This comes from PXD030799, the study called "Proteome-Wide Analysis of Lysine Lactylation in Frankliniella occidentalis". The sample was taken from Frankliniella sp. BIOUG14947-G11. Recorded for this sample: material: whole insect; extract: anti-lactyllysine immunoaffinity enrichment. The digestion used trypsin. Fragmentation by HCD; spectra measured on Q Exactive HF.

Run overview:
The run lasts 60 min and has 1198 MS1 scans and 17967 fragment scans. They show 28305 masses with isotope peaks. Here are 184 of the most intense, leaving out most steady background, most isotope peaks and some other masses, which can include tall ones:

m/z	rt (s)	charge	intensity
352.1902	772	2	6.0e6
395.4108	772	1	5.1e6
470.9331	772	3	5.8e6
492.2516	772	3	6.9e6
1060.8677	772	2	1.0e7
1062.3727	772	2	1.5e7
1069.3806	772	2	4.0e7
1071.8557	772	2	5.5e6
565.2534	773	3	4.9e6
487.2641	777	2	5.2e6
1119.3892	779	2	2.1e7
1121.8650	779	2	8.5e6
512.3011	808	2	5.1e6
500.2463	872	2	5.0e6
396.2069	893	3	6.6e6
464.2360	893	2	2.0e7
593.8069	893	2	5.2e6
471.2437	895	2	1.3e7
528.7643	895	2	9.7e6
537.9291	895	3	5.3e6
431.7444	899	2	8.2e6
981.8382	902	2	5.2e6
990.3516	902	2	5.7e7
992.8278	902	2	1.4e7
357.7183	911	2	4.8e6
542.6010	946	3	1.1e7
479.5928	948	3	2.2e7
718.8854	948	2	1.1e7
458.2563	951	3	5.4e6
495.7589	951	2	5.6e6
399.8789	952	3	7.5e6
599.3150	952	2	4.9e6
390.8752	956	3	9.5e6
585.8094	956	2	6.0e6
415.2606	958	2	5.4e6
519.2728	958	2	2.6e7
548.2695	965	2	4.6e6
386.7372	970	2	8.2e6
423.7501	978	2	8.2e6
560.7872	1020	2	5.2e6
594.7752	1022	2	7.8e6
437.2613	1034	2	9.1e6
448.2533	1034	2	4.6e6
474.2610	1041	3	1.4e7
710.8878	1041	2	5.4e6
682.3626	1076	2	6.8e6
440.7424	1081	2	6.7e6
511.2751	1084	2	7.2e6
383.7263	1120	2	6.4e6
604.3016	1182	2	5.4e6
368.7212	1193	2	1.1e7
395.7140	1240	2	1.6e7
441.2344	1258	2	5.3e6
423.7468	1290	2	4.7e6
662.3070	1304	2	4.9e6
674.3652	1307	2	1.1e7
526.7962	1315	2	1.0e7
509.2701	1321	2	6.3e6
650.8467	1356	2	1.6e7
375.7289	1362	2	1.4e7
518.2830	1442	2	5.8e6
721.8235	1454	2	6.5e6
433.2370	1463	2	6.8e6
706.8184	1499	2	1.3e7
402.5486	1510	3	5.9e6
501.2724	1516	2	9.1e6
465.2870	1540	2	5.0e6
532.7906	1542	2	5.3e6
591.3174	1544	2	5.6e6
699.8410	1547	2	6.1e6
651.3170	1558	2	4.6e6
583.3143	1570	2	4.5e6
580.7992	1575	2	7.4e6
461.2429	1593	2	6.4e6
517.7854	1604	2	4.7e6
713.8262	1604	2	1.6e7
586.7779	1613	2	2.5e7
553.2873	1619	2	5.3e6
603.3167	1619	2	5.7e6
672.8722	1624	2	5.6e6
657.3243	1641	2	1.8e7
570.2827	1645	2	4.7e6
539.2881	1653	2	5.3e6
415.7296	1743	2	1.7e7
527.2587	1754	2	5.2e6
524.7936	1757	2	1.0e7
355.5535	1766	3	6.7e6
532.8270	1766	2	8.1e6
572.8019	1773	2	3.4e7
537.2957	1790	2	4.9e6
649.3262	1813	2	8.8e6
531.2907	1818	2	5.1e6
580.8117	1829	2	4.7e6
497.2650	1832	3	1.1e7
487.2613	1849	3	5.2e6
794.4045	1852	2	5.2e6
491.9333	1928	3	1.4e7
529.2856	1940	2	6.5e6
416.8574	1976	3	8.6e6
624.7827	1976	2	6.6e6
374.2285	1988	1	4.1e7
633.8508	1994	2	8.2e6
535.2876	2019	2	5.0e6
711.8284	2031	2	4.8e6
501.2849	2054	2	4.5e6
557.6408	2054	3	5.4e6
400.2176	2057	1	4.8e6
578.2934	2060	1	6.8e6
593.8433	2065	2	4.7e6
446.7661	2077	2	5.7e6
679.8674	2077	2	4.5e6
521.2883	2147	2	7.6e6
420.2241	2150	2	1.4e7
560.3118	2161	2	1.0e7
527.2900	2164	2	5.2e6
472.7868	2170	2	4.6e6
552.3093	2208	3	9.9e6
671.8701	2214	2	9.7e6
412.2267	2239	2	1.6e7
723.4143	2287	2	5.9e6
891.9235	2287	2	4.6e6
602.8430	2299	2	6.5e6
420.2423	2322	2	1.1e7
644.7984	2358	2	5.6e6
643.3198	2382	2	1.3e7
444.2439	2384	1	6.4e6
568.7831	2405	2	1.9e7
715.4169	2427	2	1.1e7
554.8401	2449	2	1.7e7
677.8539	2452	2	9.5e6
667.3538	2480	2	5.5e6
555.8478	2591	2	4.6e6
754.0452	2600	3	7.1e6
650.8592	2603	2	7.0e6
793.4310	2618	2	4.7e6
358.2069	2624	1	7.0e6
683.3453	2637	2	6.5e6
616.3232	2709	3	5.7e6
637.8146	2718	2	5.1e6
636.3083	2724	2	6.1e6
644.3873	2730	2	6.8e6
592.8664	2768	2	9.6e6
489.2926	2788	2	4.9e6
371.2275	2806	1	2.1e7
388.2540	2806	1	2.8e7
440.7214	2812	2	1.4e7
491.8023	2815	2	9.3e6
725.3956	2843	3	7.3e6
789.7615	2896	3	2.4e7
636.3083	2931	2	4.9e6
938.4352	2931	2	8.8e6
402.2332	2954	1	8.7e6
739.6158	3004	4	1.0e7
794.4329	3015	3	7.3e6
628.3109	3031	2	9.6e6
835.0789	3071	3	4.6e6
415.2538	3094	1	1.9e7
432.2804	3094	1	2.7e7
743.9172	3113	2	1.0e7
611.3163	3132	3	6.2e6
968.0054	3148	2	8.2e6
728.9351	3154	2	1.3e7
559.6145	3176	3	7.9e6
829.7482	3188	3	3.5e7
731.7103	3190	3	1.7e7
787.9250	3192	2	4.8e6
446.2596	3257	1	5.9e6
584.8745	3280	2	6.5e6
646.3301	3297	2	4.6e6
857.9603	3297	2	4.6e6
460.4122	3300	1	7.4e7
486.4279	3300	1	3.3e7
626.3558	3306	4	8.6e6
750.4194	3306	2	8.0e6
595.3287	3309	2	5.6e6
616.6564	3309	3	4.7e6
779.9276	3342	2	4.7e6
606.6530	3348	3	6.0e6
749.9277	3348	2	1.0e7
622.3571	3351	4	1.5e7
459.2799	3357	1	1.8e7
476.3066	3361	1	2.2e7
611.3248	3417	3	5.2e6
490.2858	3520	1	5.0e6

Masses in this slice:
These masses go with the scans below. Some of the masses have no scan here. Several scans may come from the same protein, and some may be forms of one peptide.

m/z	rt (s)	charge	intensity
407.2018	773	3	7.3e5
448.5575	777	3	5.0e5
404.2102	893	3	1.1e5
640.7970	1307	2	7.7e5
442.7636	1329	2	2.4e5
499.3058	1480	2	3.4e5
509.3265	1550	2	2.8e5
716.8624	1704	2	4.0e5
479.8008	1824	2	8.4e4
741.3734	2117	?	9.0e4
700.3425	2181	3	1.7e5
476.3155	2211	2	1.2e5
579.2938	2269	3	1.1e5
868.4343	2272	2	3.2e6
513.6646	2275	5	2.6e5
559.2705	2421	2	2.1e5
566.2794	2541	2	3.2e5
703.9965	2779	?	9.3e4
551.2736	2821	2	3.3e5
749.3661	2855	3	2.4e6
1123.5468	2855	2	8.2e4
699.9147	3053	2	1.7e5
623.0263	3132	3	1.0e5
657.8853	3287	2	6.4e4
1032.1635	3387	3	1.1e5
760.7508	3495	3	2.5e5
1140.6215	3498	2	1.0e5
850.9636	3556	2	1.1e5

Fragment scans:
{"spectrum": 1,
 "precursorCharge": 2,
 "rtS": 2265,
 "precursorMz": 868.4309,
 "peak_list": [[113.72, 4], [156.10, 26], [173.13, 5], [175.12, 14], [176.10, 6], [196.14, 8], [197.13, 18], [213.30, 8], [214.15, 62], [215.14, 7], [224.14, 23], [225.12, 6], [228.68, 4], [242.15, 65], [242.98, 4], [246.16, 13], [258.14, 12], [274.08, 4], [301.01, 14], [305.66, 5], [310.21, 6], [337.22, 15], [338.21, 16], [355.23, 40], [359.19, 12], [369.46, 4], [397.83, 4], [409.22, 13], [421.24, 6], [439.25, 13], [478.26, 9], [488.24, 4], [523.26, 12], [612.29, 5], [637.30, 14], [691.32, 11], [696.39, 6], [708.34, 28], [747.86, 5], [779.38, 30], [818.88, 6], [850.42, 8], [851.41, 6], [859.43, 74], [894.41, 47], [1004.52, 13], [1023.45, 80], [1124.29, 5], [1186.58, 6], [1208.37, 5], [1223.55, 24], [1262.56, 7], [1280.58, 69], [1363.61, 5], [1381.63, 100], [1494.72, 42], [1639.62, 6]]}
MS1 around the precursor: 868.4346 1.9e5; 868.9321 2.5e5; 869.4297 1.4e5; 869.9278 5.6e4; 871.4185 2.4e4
Putative peptide: QLITGK[Lactyl]EDAANNYAR (prob. 90%)
From: Tubulin alpha chain (LOC113209280, A0A6J1SNJ7, Frankliniella occidentalis)
Explained peaks: {"175.12": "y1", "197.13": "int. IT-18", "214.15": "a2", "215.14": "int. IT", "224.14": "b2-18", "225.12": "b2-17", "242.15": "b2", "246.16": "y2", "258.14": "int. GK[Lactyl]", "337.22": "b3-18", "338.21": "b3-17", "355.23": "b3", "359.19": "int. TGK[Lactyl]", "409.22": "y3", "439.25": "b4-17", "488.24": "int. TGK[Lactyl]E", "523.26": "y4", "612.29": "y10^2", "637.30": "y5", "691.32": "y12^2", "696.39": "b6-17", "708.34": "y6", "747.86": "y13^2", "779.38": "y7", "859.43": "parent-18^2", "894.41": "y8", "1023.45": "y9", "1223.55": "y10", "1280.58": "y11", "1381.63": "y12", "1494.72": "y13"}

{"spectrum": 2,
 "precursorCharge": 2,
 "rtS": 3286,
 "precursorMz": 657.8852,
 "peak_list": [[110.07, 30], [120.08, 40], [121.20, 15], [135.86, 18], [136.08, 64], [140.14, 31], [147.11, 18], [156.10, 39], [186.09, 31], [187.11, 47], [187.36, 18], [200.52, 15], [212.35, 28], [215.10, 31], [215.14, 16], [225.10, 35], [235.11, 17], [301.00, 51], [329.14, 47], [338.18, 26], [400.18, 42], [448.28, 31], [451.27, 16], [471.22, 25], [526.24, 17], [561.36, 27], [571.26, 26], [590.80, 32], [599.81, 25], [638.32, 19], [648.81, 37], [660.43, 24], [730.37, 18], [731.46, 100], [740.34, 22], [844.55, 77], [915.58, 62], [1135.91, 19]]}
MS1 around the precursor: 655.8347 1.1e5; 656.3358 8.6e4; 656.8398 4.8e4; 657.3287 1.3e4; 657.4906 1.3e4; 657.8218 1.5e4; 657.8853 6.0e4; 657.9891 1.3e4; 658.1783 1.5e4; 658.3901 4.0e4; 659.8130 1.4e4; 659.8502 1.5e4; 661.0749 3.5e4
Putative peptide: DVNAAIAVIK[Lactyl]TK (prob. 85%)
From: a variant or close relative of Tubulin alpha chain (LOC113209280, A0A6J1SNJ7, Frankliniella occidentalis)
Explained peaks: {"147.11": "y1", "186.09": "int. NA", "187.11": "a2", "215.10": "b2", "329.14": "b3", "400.18": "b4", "448.28": "y3", "471.22": "b5", "561.36": "y4", "638.32": "b7-17", "660.43": "y5", "731.46": "y6", "844.55": "y7", "915.58": "y8"}

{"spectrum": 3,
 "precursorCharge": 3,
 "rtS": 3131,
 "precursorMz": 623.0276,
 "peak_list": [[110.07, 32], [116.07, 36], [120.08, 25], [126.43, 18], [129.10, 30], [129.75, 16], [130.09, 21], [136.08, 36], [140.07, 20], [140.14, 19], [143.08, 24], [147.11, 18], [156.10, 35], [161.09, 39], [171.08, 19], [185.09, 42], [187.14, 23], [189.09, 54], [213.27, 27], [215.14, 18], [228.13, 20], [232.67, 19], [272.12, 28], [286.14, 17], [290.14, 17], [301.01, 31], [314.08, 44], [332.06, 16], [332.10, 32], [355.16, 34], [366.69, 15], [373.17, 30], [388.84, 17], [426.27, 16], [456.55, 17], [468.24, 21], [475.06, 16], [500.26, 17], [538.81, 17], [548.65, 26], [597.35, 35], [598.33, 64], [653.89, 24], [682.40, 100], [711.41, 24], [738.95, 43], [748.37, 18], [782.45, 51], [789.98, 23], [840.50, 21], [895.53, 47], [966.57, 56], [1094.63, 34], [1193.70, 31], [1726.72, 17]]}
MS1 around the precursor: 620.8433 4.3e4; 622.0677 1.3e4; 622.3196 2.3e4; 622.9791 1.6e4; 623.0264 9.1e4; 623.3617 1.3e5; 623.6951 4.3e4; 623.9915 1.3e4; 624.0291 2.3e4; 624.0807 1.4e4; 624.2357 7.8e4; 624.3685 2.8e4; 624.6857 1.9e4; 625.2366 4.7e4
Putative peptide: STTTIGLVQALAIHK[Lactyl]NK (prob. 90%)
From: C-1-tetrahydrofolate synthase, cytoplasmic (LOC113209893, A0A6J1SRJ4, Frankliniella occidentalis)
Explained peaks: {"110.07": "Imm-H", "129.10": "y1-18", "130.09": "y1-17", "147.11": "y1", "161.09": "a2", "171.08": "b2-18", "187.14": "int. TI-28", "189.09": "b2", "215.14": "int. TI", "228.13": "int. VQ", "272.12": "b3-18", "373.17": "b4-18", "597.35": "y10^2", "598.33": "y4", "653.89": "y11^2", "682.40": "y12^2", "711.41": "y5", "738.95": "y13^2", "782.45": "y6", "895.53": "y7", "966.57": "y8", "1094.63": "y9", "1193.70": "y10"}

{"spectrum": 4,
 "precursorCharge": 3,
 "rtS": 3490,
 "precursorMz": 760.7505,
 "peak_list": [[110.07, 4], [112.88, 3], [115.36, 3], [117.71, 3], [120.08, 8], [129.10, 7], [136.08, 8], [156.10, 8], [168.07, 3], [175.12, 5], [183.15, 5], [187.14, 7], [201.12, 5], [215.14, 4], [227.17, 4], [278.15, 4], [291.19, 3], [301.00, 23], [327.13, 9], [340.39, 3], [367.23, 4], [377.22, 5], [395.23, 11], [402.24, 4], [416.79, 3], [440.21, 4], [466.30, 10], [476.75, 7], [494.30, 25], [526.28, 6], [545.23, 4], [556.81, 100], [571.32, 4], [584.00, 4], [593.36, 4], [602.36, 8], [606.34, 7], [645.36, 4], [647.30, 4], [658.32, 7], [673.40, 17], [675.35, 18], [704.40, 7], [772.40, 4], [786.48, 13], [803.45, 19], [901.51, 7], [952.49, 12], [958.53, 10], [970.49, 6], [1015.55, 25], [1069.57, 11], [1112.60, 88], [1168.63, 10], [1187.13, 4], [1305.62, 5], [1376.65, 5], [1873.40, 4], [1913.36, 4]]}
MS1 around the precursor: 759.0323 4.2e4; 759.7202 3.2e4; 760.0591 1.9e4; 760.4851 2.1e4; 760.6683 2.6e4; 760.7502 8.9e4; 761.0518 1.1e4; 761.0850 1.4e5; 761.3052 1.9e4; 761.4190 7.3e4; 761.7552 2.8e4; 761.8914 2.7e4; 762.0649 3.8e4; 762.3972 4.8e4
Putative peptide: VGINYQPPTVVPGGDLAK[Lactyl]VQR (prob. 90%)
From: Tubulin alpha chain (LOC113209280, A0A6J1SNJ7, Frankliniella occidentalis)
Explained peaks: {"129.10": "a2", "136.08": "Imm-Y", "175.12": "y1", "201.12": "int. TV", "327.13": "int. PGGD", "395.23": "int. PPTV", "402.24": "y3", "440.21": "int. PGGDL", "494.30": "int. PPTVV", "556.81": "y10^2", "602.36": "y4", "606.34": "y11^2", "658.32": "b6-17", "673.40": "y5", "675.35": "b6", "772.40": "b7", "786.48": "y6", "803.45": "y15^2", "901.51": "y7", "952.49": "b9-18", "958.53": "y8", "970.49": "b9", "1015.55": "y9", "1069.57": "b10", "1112.60": "y10", "1168.63": "b11"}

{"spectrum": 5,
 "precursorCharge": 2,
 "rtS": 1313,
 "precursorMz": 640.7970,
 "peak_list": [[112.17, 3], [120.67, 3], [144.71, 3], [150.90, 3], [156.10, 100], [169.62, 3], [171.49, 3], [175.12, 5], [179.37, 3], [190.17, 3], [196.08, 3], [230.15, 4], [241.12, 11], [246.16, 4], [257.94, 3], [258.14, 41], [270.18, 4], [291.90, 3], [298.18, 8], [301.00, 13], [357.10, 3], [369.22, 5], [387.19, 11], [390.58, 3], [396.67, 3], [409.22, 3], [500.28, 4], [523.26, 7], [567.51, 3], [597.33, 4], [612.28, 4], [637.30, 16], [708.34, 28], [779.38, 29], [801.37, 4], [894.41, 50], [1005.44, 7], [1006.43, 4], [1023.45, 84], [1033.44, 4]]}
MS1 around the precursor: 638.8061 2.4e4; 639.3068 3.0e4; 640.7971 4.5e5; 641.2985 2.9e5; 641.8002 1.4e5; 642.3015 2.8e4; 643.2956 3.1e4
Relative to scan 1, this peptide measures about 455.27 Da lighter. The peaks in common include scan 1's y3, y4, y5, y6, y7, y8, y9 and y10^2.
Putative peptide: GK[Lactyl]EDAANNYAR (prob. 90%)
From: Tubulin alpha chain (LOC113209280, A0A6J1SNJ7, Frankliniella occidentalis)
Explained peaks: {"175.12": "y1", "230.15": "a2", "241.12": "b2-17", "246.16": "y2", "258.14": "b2", "387.19": "b3", "409.22": "y3", "523.26": "y4", "612.28": "y10^2", "637.30": "y5", "708.34": "y6", "779.38": "y7", "894.41": "y8", "1005.44": "y9-18", "1006.43": "y9-17", "1023.45": "y9"}

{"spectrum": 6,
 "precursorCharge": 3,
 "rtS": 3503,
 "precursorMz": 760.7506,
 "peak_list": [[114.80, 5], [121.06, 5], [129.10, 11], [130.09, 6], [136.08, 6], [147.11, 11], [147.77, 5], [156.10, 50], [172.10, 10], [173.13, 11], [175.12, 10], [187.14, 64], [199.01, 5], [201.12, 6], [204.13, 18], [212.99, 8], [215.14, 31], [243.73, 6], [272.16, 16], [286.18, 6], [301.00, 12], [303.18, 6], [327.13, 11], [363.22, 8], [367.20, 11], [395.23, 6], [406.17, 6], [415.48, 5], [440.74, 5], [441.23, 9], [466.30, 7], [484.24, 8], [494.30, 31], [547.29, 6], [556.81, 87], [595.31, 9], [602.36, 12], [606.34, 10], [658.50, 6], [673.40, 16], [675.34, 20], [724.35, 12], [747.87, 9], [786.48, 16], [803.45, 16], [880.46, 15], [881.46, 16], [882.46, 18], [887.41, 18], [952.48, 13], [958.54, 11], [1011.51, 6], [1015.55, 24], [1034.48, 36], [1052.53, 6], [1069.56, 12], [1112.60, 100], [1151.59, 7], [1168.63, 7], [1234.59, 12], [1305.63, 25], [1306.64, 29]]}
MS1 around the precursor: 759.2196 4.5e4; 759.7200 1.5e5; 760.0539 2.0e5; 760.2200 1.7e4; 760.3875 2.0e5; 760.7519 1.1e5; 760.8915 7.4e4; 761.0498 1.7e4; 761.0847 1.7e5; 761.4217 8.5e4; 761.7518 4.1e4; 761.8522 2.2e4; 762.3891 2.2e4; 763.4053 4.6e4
The same precursor as scan 4 and at about the same time. Shared peaks include that scan's y5, y6, y8, y9, y10, y10^2, y11^2 and y15^2.
Putative peptide: VGINYQPPTVVPGGDLAK[Lactyl]VQR (prob. 90%)
From: Tubulin alpha chain (LOC113209280, A0A6J1SNJ7, Frankliniella occidentalis)
Explained peaks: {"129.10": "a2", "136.08": "Imm-Y", "173.13": "int. TV-28", "175.12": "y1", "201.12": "int. TV", "272.16": "int. AK[Lactyl]", "303.18": "y2", "327.13": "int. PGGD", "367.20": "b4-17", "395.23": "int. PPTV", "406.17": "int. NYQ", "494.30": "int. PPTVV", "547.29": "b5", "556.81": "y10^2", "602.36": "y4", "606.34": "y11^2", "673.40": "y5", "675.34": "b6", "786.48": "y6", "803.45": "y15^2", "952.48": "b9-18", "958.54": "y8", "1015.55": "y9", "1052.53": "b10-17", "1069.56": "b10", "1112.60": "y10", "1168.63": "b11"}

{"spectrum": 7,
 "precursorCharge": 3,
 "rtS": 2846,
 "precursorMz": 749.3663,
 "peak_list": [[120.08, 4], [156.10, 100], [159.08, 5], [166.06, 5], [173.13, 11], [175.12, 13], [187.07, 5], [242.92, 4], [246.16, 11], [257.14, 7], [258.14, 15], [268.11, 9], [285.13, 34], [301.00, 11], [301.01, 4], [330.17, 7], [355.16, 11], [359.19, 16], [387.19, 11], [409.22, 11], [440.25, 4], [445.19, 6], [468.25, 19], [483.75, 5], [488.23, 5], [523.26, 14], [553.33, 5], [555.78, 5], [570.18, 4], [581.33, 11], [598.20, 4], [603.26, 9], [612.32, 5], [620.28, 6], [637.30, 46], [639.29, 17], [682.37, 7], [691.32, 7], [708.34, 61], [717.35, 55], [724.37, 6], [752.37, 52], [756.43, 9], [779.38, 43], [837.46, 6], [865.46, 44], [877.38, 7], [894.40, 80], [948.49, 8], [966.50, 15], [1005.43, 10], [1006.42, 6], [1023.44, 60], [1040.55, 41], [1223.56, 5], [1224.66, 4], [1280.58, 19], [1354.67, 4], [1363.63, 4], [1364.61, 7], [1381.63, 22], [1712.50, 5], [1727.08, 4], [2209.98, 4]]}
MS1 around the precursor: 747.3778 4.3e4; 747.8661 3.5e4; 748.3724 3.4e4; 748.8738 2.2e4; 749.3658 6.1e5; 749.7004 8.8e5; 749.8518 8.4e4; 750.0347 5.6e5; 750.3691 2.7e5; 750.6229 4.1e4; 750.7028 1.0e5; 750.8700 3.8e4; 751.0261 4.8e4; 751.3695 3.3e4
Compared with scan 1, this peptide measures about 510.23 Da heavier. The peaks in common include scan 1's y6, y7, y8, y9, y10, y11, y12 and y12^2. Shifted by that mass: that scan's b2 to 752.37 (b6 here), b3 to 865.46 (b7 here).
Putative peptide: FHPEQLITGK[Lactyl]EDAANNYAR (prob. 90%)
From: Tubulin alpha chain (LOC113209280, A0A6J1SNJ7, Frankliniella occidentalis)
Explained peaks: {"120.08": "Imm-F", "159.08": "int. TG", "175.12": "y1", "187.07": "int. DA", "246.16": "y2", "257.14": "a2", "258.14": "int. GK[Lactyl]", "285.13": "b2", "330.17": "int. K[Lactyl]E", "355.16": "int. PEQ", "359.19": "int. TGK[Lactyl]", "387.19": "int. GK[Lactyl]E", "409.22": "y3", "445.19": "int. K[Lactyl]ED", "468.25": "int. PEQL", "483.75": "b8^2", "488.23": "int. TGK[Lactyl]E", "523.26": "y4", "581.33": "int. PEQLI", "612.32": "b10^2", "620.28": "y5-17", "637.30": "y5", "639.29": "b5", "682.37": "int. PEQLIT", "691.32": "y12^2", "708.34": "y6", "724.37": "a6", "752.37": "b6", "779.38": "y7", "837.46": "a7", "865.46": "b7", "877.38": "y8-17", "894.40": "y8", "948.49": "b8-18", "966.50": "b8", "1005.43": "y9-18", "1006.42": "y9-17", "1023.44": "y9", "1223.56": "y10", "1280.58": "y11", "1363.63": "y12-18", "1364.61": "y12-17", "1381.63": "y12"}

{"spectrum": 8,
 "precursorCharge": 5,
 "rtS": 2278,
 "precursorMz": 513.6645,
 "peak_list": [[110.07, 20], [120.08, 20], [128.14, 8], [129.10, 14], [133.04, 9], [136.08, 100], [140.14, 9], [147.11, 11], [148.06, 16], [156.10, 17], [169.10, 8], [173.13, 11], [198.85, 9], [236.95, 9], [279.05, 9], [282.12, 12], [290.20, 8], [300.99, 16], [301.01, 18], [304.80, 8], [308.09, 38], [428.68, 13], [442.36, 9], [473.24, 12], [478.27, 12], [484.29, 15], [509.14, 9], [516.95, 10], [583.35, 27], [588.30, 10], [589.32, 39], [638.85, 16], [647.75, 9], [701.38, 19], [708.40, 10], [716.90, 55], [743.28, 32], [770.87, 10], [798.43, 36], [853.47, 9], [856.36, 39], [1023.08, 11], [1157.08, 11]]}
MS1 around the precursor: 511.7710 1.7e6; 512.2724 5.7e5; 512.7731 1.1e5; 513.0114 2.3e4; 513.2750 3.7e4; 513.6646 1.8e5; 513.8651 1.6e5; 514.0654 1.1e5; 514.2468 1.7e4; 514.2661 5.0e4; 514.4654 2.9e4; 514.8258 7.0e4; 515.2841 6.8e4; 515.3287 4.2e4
Putative peptide: IGSHMTGGDLYGVVHENTLVK[Lactyl]HK (prob. 35%)
From: H(+)-transporting two-sector ATPase (LOC113203977, A0A6J1S7P8, Frankliniella occidentalis), if the peptide is right
Explained peaks: {"110.07": "Imm-H", "129.10": "y1-18", "136.08": "Imm-Y", "147.11": "y1", "282.12": "int. GSH", "428.68": "b9^2", "478.27": "y12^3", "484.29": "y3", "583.35": "y4", "589.32": "y9^2", "638.85": "y10^2", "716.90": "y12^2", "798.43": "y13^2", "856.36": "b9"}

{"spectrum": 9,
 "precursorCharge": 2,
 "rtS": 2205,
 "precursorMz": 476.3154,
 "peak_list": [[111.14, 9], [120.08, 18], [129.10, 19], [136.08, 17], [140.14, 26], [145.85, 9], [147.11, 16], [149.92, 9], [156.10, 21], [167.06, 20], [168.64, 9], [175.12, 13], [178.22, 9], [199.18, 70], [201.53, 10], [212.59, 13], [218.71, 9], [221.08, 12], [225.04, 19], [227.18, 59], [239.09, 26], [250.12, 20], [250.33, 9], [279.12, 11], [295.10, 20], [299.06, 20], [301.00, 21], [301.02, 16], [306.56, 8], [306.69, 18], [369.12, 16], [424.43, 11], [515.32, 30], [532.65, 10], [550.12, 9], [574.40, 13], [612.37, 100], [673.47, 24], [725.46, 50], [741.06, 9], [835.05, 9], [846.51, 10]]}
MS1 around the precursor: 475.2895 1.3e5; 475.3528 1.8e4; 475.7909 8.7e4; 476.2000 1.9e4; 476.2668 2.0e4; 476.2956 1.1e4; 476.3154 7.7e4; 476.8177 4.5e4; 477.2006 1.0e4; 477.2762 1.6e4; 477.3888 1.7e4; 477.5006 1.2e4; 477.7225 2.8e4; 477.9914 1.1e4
Putative peptide: IILPPK[Lactyl]AK (prob. 45%) / ILLPPK[Lactyl]AK (prob. 40%)
These differ only by I and L, which have the same mass.
From: H(+)-transporting two-sector ATPase (LOC113203977, A0A6J1S7P8, Frankliniella occidentalis)
Explained peaks, assuming the first: {"129.10": "y1-18", "147.11": "y1", "199.18": "a2", "227.18": "b2", "306.69": "y5^2", "515.32": "y4", "612.37": "y5", "725.46": "y6"}

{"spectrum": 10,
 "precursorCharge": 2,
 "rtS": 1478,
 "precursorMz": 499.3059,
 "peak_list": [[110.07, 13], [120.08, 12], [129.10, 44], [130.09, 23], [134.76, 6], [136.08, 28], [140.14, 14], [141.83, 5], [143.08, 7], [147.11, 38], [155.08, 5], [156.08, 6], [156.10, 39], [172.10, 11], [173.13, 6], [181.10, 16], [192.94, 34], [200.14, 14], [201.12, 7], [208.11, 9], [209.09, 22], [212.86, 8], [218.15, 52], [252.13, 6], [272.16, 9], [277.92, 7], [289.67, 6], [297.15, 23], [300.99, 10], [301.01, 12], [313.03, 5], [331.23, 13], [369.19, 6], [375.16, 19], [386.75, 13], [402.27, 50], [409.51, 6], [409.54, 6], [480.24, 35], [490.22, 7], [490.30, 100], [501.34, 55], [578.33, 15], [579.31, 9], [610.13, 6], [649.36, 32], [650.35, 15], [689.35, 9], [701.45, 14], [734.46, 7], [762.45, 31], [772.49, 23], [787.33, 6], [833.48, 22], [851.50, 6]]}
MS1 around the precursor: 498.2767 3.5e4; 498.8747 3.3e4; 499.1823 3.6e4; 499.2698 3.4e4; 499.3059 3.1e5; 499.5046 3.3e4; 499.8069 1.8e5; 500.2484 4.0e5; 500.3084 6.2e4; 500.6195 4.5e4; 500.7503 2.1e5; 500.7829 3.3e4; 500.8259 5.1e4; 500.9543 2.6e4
Putative peptide: QPAK[Lactyl]VAIAK (prob. 90%)
From: Larval cuticle protein A3A-like (LOC113202389, A0A6J1RTZ4, Frankliniella occidentalis)
Explained peaks: {"129.10": "y1-18", "130.09": "y1-17", "147.11": "y1", "200.14": "y2-18", "201.12": "y2-17", "208.11": "b2-18", "209.09": "b2-17", "218.15": "y2", "272.16": "int. AK[Lactyl]", "289.67": "b5-18^2", "297.15": "b3", "331.23": "y3", "386.75": "y7^2", "402.27": "y4", "480.24": "b4-17", "490.30": "parent-18^2", "501.34": "y5", "578.33": "b5-18", "579.31": "b5-17", "649.36": "b6-18", "650.35": "b6-17", "701.45": "y6", "762.45": "b7-18", "772.49": "y7", "833.48": "b8-18", "851.50": "b8"}

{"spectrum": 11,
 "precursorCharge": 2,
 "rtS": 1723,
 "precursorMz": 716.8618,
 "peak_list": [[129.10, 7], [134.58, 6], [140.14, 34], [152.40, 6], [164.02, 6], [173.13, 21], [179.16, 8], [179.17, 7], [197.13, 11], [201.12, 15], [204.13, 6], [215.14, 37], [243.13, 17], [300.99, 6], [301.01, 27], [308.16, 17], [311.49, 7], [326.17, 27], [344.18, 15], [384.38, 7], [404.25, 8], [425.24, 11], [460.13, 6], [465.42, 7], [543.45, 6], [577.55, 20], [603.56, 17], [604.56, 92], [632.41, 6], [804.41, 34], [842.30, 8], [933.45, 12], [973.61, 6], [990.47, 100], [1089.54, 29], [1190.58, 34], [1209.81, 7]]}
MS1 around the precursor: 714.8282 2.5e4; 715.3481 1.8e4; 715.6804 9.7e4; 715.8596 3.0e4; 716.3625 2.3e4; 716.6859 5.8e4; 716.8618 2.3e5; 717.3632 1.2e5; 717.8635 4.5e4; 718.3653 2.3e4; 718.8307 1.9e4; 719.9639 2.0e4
Putative peptide: EITVGESPSEK[Lactyl]GK (prob. 90%)
From: C-1-tetrahydrofolate synthase, cytoplasmic (LOC113209893, A0A6J1SRJ4, Frankliniella occidentalis)
Explained peaks: {"129.10": "y1-18", "173.13": "int. TV-28", "201.12": "int. TV", "204.13": "y2", "215.14": "a2", "243.13": "b2", "326.17": "b3-18", "344.18": "b3", "404.25": "y3", "425.24": "b4-18", "804.41": "y7", "933.45": "y8", "990.47": "y9", "1089.54": "y10", "1190.58": "y11"}

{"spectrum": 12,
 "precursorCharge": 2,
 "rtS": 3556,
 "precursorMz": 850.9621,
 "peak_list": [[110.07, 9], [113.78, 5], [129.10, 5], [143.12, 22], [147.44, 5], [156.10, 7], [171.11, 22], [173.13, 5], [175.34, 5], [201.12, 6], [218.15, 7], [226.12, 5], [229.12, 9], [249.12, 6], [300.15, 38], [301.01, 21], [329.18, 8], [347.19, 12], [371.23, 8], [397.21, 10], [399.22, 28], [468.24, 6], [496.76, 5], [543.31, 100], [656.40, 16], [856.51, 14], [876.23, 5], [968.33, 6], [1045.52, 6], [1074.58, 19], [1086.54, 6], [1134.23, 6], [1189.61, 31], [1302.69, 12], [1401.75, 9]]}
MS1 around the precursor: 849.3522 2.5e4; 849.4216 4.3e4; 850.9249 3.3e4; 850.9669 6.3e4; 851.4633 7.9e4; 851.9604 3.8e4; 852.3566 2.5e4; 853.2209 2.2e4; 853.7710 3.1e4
Putative peptide: AVEVLDSMK[Lactyl]IPVEAK (prob. 90%)
From: T-complex protein 1 subunit zeta (LOC113213877, A0A6J1TDE4, Frankliniella occidentalis)
Explained peaks: {"129.10": "y1-18", "143.12": "a2", "171.11": "b2", "201.12": "y2-17", "218.15": "y2", "229.12": "int. VE", "300.15": "b3", "329.18": "y3-18", "347.19": "y3", "371.23": "a4", "397.21": "int. PVEA", "399.22": "b4", "543.31": "y5", "656.40": "y6", "856.51": "y7", "1045.52": "b9", "1074.58": "y9", "1189.61": "y10", "1302.69": "y11", "1401.75": "y12"}

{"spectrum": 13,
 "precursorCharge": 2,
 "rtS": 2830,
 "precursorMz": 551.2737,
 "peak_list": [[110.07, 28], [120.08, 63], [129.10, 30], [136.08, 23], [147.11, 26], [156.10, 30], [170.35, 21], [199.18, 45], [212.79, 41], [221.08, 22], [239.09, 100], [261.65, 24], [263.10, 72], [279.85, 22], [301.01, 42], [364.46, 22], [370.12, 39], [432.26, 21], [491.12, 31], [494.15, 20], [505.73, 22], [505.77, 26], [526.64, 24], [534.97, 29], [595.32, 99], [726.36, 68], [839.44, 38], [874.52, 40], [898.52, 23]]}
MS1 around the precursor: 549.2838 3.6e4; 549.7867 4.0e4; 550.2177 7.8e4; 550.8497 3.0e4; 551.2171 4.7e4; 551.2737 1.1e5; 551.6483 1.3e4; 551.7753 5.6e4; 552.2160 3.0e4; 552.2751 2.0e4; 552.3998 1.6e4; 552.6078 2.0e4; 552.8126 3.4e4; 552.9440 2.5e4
Putative peptide: FDLMYGK[Lactyl]R (prob. 90%)
From: a variant or close relative of Tubulin alpha chain (LOC113209280, A0A6J1SNJ7, Frankliniella occidentalis)
Explained peaks: {"120.08": "Imm-F", "136.08": "Imm-Y", "263.10": "b2", "432.26": "y3", "595.32": "y4", "726.36": "y5", "839.44": "y6"}

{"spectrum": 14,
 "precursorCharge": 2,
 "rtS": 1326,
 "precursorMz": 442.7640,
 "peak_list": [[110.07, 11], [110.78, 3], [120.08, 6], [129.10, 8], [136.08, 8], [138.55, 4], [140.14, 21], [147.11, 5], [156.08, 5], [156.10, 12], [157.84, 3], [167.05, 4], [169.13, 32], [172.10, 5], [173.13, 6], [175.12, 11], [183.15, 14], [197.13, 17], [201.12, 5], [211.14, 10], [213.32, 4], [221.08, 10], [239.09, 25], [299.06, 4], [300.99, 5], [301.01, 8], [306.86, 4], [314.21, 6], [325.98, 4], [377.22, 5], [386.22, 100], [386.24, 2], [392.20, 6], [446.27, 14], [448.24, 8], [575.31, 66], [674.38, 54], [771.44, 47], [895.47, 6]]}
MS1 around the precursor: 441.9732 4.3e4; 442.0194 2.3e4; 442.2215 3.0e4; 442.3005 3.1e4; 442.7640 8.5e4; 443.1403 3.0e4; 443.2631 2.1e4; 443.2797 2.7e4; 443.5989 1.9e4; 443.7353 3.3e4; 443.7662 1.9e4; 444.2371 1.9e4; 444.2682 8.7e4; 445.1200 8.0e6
Putative peptide: IPVEAK[Lactyl]R (prob. 55%) / LPVEITGR (prob. 30%)
More than one sequence is compatible with the scan.
From: T-complex protein 1 subunit zeta (LOC113213877, A0A6J1TDE4, Frankliniella occidentalis), if the peptide is right
Explained peaks, assuming the first: {"169.13": "int. PV-28", "175.12": "y1", "183.15": "a2", "197.13": "int. PV", "211.14": "b2", "377.22": "y6-18^2", "386.22": "y6^2", "446.27": "y3", "575.31": "y4", "674.38": "y5", "771.44": "y6"}

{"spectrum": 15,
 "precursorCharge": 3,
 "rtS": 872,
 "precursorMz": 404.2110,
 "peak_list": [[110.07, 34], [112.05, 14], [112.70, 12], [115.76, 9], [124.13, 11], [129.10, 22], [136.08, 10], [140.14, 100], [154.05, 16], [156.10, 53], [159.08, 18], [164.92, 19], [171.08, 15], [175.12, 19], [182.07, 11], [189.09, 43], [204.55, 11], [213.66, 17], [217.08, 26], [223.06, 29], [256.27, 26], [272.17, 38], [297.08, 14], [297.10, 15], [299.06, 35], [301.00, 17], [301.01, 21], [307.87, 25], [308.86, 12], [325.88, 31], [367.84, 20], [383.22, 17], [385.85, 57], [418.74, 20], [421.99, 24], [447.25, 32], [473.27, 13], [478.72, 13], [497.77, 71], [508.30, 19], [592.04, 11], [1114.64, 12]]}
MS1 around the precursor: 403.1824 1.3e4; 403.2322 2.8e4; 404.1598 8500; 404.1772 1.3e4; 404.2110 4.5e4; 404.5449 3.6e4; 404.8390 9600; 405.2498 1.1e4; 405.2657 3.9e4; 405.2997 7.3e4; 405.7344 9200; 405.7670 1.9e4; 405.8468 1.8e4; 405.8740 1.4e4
Putative peptide: SETGAGK[Lactyl]HVPR (prob. 90%)
From: Tubulin alpha chain (LOC113209280, A0A6J1SNJ7, Frankliniella occidentalis)
Explained peaks: {"110.07": "Imm-H", "175.12": "y1", "189.09": "a2", "217.08": "b2", "272.17": "y2", "383.22": "y6^2", "418.74": "y7^2", "447.25": "y8^2", "497.77": "y9^2", "508.30": "y4"}

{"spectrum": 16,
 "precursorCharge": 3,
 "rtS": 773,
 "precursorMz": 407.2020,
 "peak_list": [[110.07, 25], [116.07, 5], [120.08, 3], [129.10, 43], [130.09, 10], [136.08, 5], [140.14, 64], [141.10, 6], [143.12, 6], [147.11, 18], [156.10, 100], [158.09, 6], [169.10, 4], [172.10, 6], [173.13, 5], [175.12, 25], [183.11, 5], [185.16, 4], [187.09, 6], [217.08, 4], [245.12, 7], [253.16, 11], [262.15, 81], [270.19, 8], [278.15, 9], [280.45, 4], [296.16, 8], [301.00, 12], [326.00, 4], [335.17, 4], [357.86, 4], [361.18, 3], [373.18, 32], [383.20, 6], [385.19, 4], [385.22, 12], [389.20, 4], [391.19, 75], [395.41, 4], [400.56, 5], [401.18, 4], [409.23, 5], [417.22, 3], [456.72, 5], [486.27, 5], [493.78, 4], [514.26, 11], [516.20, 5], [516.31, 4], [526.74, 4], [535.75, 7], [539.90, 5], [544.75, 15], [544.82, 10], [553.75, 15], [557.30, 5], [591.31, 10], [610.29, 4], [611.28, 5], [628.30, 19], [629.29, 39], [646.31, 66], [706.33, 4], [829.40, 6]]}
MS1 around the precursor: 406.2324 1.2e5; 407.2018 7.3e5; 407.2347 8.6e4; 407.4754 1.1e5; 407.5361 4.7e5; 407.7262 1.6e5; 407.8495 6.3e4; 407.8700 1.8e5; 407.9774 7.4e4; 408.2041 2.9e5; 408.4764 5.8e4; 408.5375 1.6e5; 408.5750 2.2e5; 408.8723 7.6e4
Putative peptide: IRDEDK[Lactyl]ESR (prob. 90%)
From: H(+)-transporting two-sector ATPase (LOC113203977, A0A6J1S7P8, Frankliniella occidentalis)
Explained peaks: {"158.09": "y1-17", "175.12": "y1", "187.09": "y3-18^2", "217.08": "int. ES", "245.12": "y2-17", "253.16": "b2-17", "262.15": "y2", "270.19": "b2", "296.16": "y4^2", "373.18": "y3-18", "385.22": "b3", "391.19": "y3", "401.18": "int. RDE", "486.27": "a4", "514.26": "b4", "516.20": "int. RDED", "544.75": "y8-18^2", "553.75": "y8^2", "591.31": "y4", "610.29": "parent^2", "611.28": "b5-18", "629.29": "b5", "706.33": "y5", "829.40": "b6"}

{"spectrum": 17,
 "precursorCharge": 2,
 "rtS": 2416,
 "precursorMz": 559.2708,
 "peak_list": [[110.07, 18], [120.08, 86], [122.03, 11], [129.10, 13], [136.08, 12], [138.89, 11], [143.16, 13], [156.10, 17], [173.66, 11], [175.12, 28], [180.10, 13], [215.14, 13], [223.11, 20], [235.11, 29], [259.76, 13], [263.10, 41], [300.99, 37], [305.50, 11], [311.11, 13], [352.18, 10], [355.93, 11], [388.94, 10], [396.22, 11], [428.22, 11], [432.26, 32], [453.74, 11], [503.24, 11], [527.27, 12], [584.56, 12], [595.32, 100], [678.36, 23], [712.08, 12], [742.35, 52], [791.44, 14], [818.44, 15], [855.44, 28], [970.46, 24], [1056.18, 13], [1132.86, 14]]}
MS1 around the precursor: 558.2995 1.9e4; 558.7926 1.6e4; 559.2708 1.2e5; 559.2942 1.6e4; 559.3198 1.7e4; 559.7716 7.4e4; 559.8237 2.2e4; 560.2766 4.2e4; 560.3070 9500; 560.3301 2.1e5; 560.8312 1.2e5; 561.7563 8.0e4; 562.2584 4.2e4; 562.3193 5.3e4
Against scan 13, this peptide measures about 15.99 Da heavier. The peaks in common include scan 13's b2, y3 and y4. Shifted by that mass: that scan's y5 to 742.35, y6 to 855.44.
Putative peptide: FDLM[Oxidation]YGK[Lactyl]R (prob. 90%)
From: a variant or close relative of Tubulin alpha chain (LOC113209280, A0A6J1SNJ7, Frankliniella occidentalis)
Explained peaks: {"120.08": "Imm-F", "136.08": "Imm-Y", "175.12": "y1", "235.11": "a2", "263.10": "b2", "311.11": "int. M[Oxidation]Y", "396.22": "y6-64^2", "428.22": "y6^2", "432.26": "y3", "527.27": "parent-64^2", "595.32": "y4", "678.36": "y5-64", "742.35": "y5", "791.44": "y6-64", "855.44": "y6", "970.46": "y7"}

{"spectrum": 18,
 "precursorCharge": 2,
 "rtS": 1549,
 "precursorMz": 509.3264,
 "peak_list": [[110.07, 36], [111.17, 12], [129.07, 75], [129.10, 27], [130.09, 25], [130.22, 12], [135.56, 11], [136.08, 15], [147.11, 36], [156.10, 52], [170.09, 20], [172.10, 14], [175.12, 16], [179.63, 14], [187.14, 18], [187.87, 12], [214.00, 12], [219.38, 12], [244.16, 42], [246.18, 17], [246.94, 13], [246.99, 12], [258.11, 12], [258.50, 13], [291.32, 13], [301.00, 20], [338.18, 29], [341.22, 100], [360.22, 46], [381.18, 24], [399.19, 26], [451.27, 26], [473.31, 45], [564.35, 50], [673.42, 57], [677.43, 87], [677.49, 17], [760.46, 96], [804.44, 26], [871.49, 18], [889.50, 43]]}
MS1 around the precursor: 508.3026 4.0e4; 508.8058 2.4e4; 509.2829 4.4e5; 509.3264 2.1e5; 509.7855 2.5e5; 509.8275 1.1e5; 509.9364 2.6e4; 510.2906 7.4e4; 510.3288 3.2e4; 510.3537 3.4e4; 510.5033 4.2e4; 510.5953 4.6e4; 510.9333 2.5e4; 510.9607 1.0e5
Putative peptide: HK[Lactyl]IILPPK (prob. 45%) / HK[Lactyl]ILLPPK (prob. 40%)
These differ only by I and L, which have the same mass.
From: H(+)-transporting two-sector ATPase (LOC113203977, A0A6J1S7P8, Frankliniella occidentalis)
Explained peaks, assuming the first: {"110.07": "Imm-H", "129.10": "y1-18", "130.09": "y1-17", "147.11": "y1", "244.16": "y2", "338.18": "b2", "341.22": "y3", "451.27": "b3", "564.35": "b4", "677.43": "b5"}

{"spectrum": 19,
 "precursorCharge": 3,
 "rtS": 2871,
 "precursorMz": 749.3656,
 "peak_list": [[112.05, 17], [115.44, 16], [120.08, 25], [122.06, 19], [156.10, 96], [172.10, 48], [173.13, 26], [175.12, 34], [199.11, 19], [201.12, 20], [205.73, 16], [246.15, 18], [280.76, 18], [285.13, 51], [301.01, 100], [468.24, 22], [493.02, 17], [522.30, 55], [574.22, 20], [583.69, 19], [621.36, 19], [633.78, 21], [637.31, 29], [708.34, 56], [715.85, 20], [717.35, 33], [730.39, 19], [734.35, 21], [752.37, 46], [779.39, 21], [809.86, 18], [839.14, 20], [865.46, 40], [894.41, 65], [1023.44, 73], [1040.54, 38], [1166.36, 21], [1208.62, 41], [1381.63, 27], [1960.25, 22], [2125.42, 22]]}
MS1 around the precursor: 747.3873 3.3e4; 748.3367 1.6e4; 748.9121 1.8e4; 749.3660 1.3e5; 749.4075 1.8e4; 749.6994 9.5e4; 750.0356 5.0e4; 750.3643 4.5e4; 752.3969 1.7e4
The same precursor as scan 7 and at about the same time. The peaks in common include scan 7's y1, y2, y5, y6, y7, y8, y9 and y12.
Putative peptide: FHPEQLITGK[Lactyl]EDAANNYAR (prob. 90%)
From: Tubulin alpha chain (LOC113209280, A0A6J1SNJ7, Frankliniella occidentalis)
Explained peaks: {"120.08": "Imm-F", "175.12": "y1", "246.15": "y2", "285.13": "b2", "468.24": "int. PEQL", "637.31": "y5", "708.34": "y6", "734.35": "b12^2", "752.37": "b6", "779.39": "y7", "865.46": "b7", "894.41": "y8", "1023.44": "y9", "1381.63": "y12"}

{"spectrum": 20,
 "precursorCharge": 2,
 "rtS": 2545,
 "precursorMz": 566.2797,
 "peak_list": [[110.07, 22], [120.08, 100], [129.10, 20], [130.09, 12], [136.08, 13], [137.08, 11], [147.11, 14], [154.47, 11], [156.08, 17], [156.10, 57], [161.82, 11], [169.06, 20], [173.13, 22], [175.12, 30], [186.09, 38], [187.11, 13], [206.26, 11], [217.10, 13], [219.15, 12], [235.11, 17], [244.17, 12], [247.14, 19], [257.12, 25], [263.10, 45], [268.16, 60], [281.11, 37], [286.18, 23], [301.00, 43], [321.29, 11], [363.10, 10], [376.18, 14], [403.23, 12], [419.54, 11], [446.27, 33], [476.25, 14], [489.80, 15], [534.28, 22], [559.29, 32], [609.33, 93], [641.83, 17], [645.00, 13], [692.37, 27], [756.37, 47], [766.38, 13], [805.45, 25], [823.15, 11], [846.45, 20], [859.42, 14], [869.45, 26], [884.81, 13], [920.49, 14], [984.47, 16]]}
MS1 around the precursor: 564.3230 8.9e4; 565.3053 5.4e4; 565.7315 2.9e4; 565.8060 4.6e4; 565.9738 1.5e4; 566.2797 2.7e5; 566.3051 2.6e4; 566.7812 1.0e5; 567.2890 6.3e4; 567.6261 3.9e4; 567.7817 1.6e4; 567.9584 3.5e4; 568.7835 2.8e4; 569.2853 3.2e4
Compared with scan 17, the neutral mass is about 14.02 Da heavier. Shared peaks include scan 17's b2 and y1. Moved by the same mass: that scan's y3 to 446.27, y4 to 609.33, y5 to 756.37, y6 to 869.45, y7 to 984.47.
Putative peptide: FDLM[Oxidation]YGK[hydroxyisobutyryl]R (prob. 90%)
From: a variant or close relative of Tubulin alpha chain (LOC113209280, A0A6J1SNJ7, Frankliniella occidentalis)
Explained peaks: {"120.08": "Imm-F", "136.08": "Imm-Y", "175.12": "y1", "235.11": "a2", "263.10": "b2", "376.18": "b3", "446.27": "y3", "534.28": "parent-64^2", "609.33": "y4", "692.37": "y5-64", "756.37": "y5", "805.45": "y6-64", "869.45": "y6", "920.49": "y7-64", "984.47": "y7"}

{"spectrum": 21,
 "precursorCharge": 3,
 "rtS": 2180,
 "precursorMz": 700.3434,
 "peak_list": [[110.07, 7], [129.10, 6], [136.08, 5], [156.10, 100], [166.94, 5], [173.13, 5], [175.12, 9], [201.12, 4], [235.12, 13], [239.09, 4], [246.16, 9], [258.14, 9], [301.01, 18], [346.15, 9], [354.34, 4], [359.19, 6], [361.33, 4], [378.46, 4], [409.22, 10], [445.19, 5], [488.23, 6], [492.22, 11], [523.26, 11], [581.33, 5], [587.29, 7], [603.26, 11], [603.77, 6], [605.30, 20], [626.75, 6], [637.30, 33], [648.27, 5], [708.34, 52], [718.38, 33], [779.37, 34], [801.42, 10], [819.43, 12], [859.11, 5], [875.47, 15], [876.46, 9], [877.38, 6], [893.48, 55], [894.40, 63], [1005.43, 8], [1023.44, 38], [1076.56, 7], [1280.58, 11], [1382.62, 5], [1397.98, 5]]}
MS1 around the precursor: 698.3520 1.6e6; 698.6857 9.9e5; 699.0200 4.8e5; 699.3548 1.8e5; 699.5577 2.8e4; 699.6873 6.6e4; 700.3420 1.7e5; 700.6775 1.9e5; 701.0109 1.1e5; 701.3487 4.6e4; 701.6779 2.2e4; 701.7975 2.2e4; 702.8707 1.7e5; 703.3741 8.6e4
Compared with scan 19, the neutral mass is about 147.07 Da lighter. Recurring here: scan 19's y1, y2, y5, y6, y7, y8 and y9. Shifted by that mass: scan 19's b6 to 605.30 (b5 here), b7 to 718.38 (b6 here).
Putative peptide: HPEQLITGK[Lactyl]EDAANNYAR (prob. 90%)
From: Tubulin alpha chain (LOC113209280, A0A6J1SNJ7, Frankliniella occidentalis)
Explained peaks: {"110.07": "Imm-H", "136.08": "Imm-Y", "175.12": "y1", "235.12": "b2", "246.16": "y2", "258.14": "int. GK[Lactyl]", "346.15": "b3-18", "359.19": "int. TGK[Lactyl]", "409.22": "y3", "445.19": "int. K[Lactyl]ED", "488.23": "int. TGK[Lactyl]E", "492.22": "b4", "523.26": "y4", "581.33": "int. PEQLI", "587.29": "b5-18", "603.77": "y10-17^2", "605.30": "b5", "637.30": "y5", "708.34": "y6", "718.38": "b6", "779.37": "y7", "801.42": "b7-18", "819.43": "b7", "876.46": "b8", "877.38": "y8-17", "894.40": "y8", "1005.43": "y9-18", "1023.44": "y9", "1076.56": "b9", "1280.58": "y11"}

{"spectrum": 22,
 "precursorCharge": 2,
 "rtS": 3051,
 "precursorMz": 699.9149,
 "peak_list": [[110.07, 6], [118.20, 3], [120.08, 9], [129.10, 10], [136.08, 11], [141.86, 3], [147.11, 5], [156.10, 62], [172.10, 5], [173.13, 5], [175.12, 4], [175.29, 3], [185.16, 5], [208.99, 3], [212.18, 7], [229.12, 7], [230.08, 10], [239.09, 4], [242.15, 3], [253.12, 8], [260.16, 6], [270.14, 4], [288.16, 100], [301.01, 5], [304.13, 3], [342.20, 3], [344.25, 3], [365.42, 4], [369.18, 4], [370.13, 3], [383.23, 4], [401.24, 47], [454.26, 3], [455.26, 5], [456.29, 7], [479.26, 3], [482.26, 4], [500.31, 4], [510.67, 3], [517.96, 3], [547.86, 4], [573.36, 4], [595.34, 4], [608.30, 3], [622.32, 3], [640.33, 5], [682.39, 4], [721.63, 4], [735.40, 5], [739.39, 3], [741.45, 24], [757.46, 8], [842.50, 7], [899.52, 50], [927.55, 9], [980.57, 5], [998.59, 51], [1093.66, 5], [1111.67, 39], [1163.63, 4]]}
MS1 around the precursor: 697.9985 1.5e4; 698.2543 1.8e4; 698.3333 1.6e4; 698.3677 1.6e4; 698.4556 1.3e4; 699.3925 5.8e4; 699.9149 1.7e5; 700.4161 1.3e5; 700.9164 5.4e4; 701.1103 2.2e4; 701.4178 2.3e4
Putative peptide: SK[Lactyl]IVGTPAAELLK (prob. 90%)
From: C-1-tetrahydrofolate synthase, cytoplasmic (LOC113209893, A0A6J1SRJ4, Frankliniella occidentalis)
Explained peaks: {"129.10": "y1-18", "147.11": "y1", "260.16": "a2", "270.14": "b2-18", "288.16": "b2", "369.18": "int. PAAE", "383.23": "b3-18", "401.24": "b3", "482.26": "int. PAAEL", "500.31": "b4", "573.36": "y5", "595.34": "int. PAAELL", "741.45": "y7", "842.50": "y8", "899.52": "y9", "980.57": "y10-18", "998.59": "y10", "1093.66": "y11-18", "1111.67": "y11"}

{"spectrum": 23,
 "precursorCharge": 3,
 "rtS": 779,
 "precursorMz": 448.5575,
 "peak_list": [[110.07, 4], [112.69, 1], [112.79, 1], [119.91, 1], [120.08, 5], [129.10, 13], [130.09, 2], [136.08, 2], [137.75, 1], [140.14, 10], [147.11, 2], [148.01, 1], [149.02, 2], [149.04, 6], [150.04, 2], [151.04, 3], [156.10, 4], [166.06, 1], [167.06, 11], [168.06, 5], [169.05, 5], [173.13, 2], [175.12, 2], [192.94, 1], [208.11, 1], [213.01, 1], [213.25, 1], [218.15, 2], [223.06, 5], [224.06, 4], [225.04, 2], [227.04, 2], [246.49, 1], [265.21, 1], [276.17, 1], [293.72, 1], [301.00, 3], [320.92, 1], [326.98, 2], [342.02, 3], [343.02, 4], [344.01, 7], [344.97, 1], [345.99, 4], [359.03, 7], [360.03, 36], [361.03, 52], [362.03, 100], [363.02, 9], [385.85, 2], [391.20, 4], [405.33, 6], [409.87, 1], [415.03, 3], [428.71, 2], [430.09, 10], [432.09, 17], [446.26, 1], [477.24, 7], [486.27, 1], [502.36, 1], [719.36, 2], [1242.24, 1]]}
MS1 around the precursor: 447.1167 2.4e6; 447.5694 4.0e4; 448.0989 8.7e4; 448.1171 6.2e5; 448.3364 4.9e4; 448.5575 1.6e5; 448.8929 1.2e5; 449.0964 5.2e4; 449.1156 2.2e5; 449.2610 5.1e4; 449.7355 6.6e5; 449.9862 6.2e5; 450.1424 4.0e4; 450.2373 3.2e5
Putative peptide: FKDPHK[Lactyl]DGEAK (prob. 35%)
From: H(+)-transporting two-sector ATPase (LOC113203977, A0A6J1S7P8, Frankliniella occidentalis), if the peptide is right
Explained peaks: {"110.07": "Imm-H", "120.08": "Imm-F", "129.10": "y1-18", "130.09": "y1-17", "147.11": "y1", "218.15": "y2", "276.17": "b2", "391.20": "b3", "428.71": "y7^2", "477.24": "y8^2", "719.36": "y6"}

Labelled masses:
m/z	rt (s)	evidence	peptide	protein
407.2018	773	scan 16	IRDEDK[Lactyl]ESR	H(+)-transporting two-sector ATPase (A0A6J1S7P8)
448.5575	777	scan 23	FKDPHK[Lactyl]DGEAK (only a guess)	H(+)-transporting two-sector ATPase (A0A6J1S7P8), if the peptide is right
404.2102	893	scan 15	SETGAGK[Lactyl]HVPR	Tubulin alpha chain (A0A6J1SNJ7)
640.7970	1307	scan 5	GK[Lactyl]EDAANNYAR	Tubulin alpha chain (A0A6J1SNJ7)
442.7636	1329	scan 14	IPVEAK[Lactyl]R (uncertain)	T-complex protein 1 subunit zeta (A0A6J1TDE4), if the peptide is right
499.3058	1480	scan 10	QPAK[Lactyl]VAIAK	Larval cuticle protein A3A-like (A0A6J1RTZ4)
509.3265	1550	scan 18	HK[Lactyl]IILPPK (I or L uncertain)	H(+)-transporting two-sector ATPase (A0A6J1S7P8)
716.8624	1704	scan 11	EITVGESPSEK[Lactyl]GK	C-1-tetrahydrofolate synthase, cytoplasmic (A0A6J1SRJ4)
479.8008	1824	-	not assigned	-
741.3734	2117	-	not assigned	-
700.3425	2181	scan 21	HPEQLITGK[Lactyl]EDAANNYAR	Tubulin alpha chain (A0A6J1SNJ7)
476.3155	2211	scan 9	IILPPK[Lactyl]AK (I or L uncertain)	H(+)-transporting two-sector ATPase (A0A6J1S7P8)
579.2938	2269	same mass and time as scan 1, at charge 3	QLITGK[Lactyl]EDAANNYAR	Tubulin alpha chain (A0A6J1SNJ7)
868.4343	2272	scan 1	QLITGK[Lactyl]EDAANNYAR	Tubulin alpha chain (A0A6J1SNJ7)
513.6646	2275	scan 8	IGSHMTGGDLYGVVHENTLVK[Lactyl]HK (only a guess)	H(+)-transporting two-sector ATPase (A0A6J1S7P8), if the peptide is right
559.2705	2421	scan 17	FDLM[Oxidation]YGK[Lactyl]R	a variant or close relative of Tubulin alpha chain (A0A6J1SNJ7)
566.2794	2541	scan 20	FDLM[Oxidation]YGK[hydroxyisobutyryl]R	a variant or close relative of Tubulin alpha chain (A0A6J1SNJ7)
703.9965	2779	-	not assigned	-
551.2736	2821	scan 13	FDLMYGK[Lactyl]R	a variant or close relative of Tubulin alpha chain (A0A6J1SNJ7)
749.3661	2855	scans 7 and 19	FHPEQLITGK[Lactyl]EDAANNYAR	Tubulin alpha chain (A0A6J1SNJ7)
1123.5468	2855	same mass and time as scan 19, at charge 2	FHPEQLITGK[Lactyl]EDAANNYAR	Tubulin alpha chain (A0A6J1SNJ7)
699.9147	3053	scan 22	SK[Lactyl]IVGTPAAELLK	C-1-tetrahydrofolate synthase, cytoplasmic (A0A6J1SRJ4)
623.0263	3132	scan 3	STTTIGLVQALAIHK[Lactyl]NK	C-1-tetrahydrofolate synthase, cytoplasmic (A0A6J1SRJ4)
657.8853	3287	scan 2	DVNAAIAVIK[Lactyl]TK	a variant or close relative of Tubulin alpha chain (A0A6J1SNJ7)
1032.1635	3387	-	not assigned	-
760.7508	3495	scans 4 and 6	VGINYQPPTVVPGGDLAK[Lactyl]VQR	Tubulin alpha chain (A0A6J1SNJ7)
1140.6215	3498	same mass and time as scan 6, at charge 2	VGINYQPPTVVPGGDLAK[Lactyl]VQR	Tubulin alpha chain (A0A6J1SNJ7)
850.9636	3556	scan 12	AVEVLDSMK[Lactyl]IPVEAK	T-complex protein 1 subunit zeta (A0A6J1TDE4)

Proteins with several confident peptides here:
- Scans 1, 2, 4, 5, 6, 7, 13, 15, 17, 19, 20 and 21: 8 peptides of Tubulin alpha chain (LOC113209280, A0A6J1SNJ7, Frankliniella occidentalis) or of its close relatives.
- Scans 3, 11 and 22: 3 peptides of C-1-tetrahydrofolate synthase, cytoplasmic (LOC113209893, A0A6J1SRJ4, Frankliniella occidentalis). These scans cover residues 178-190, 391-407 and 547-559 of its 939 residues.
- Scans 9, 16 and 18: 3 peptides of H(+)-transporting two-sector ATPase (LOC113203977, A0A6J1S7P8, Frankliniella occidentalis). These scans cover residues 5-13 and 159-168 of its 612 residues. Scans 8 and 23 may belong here too.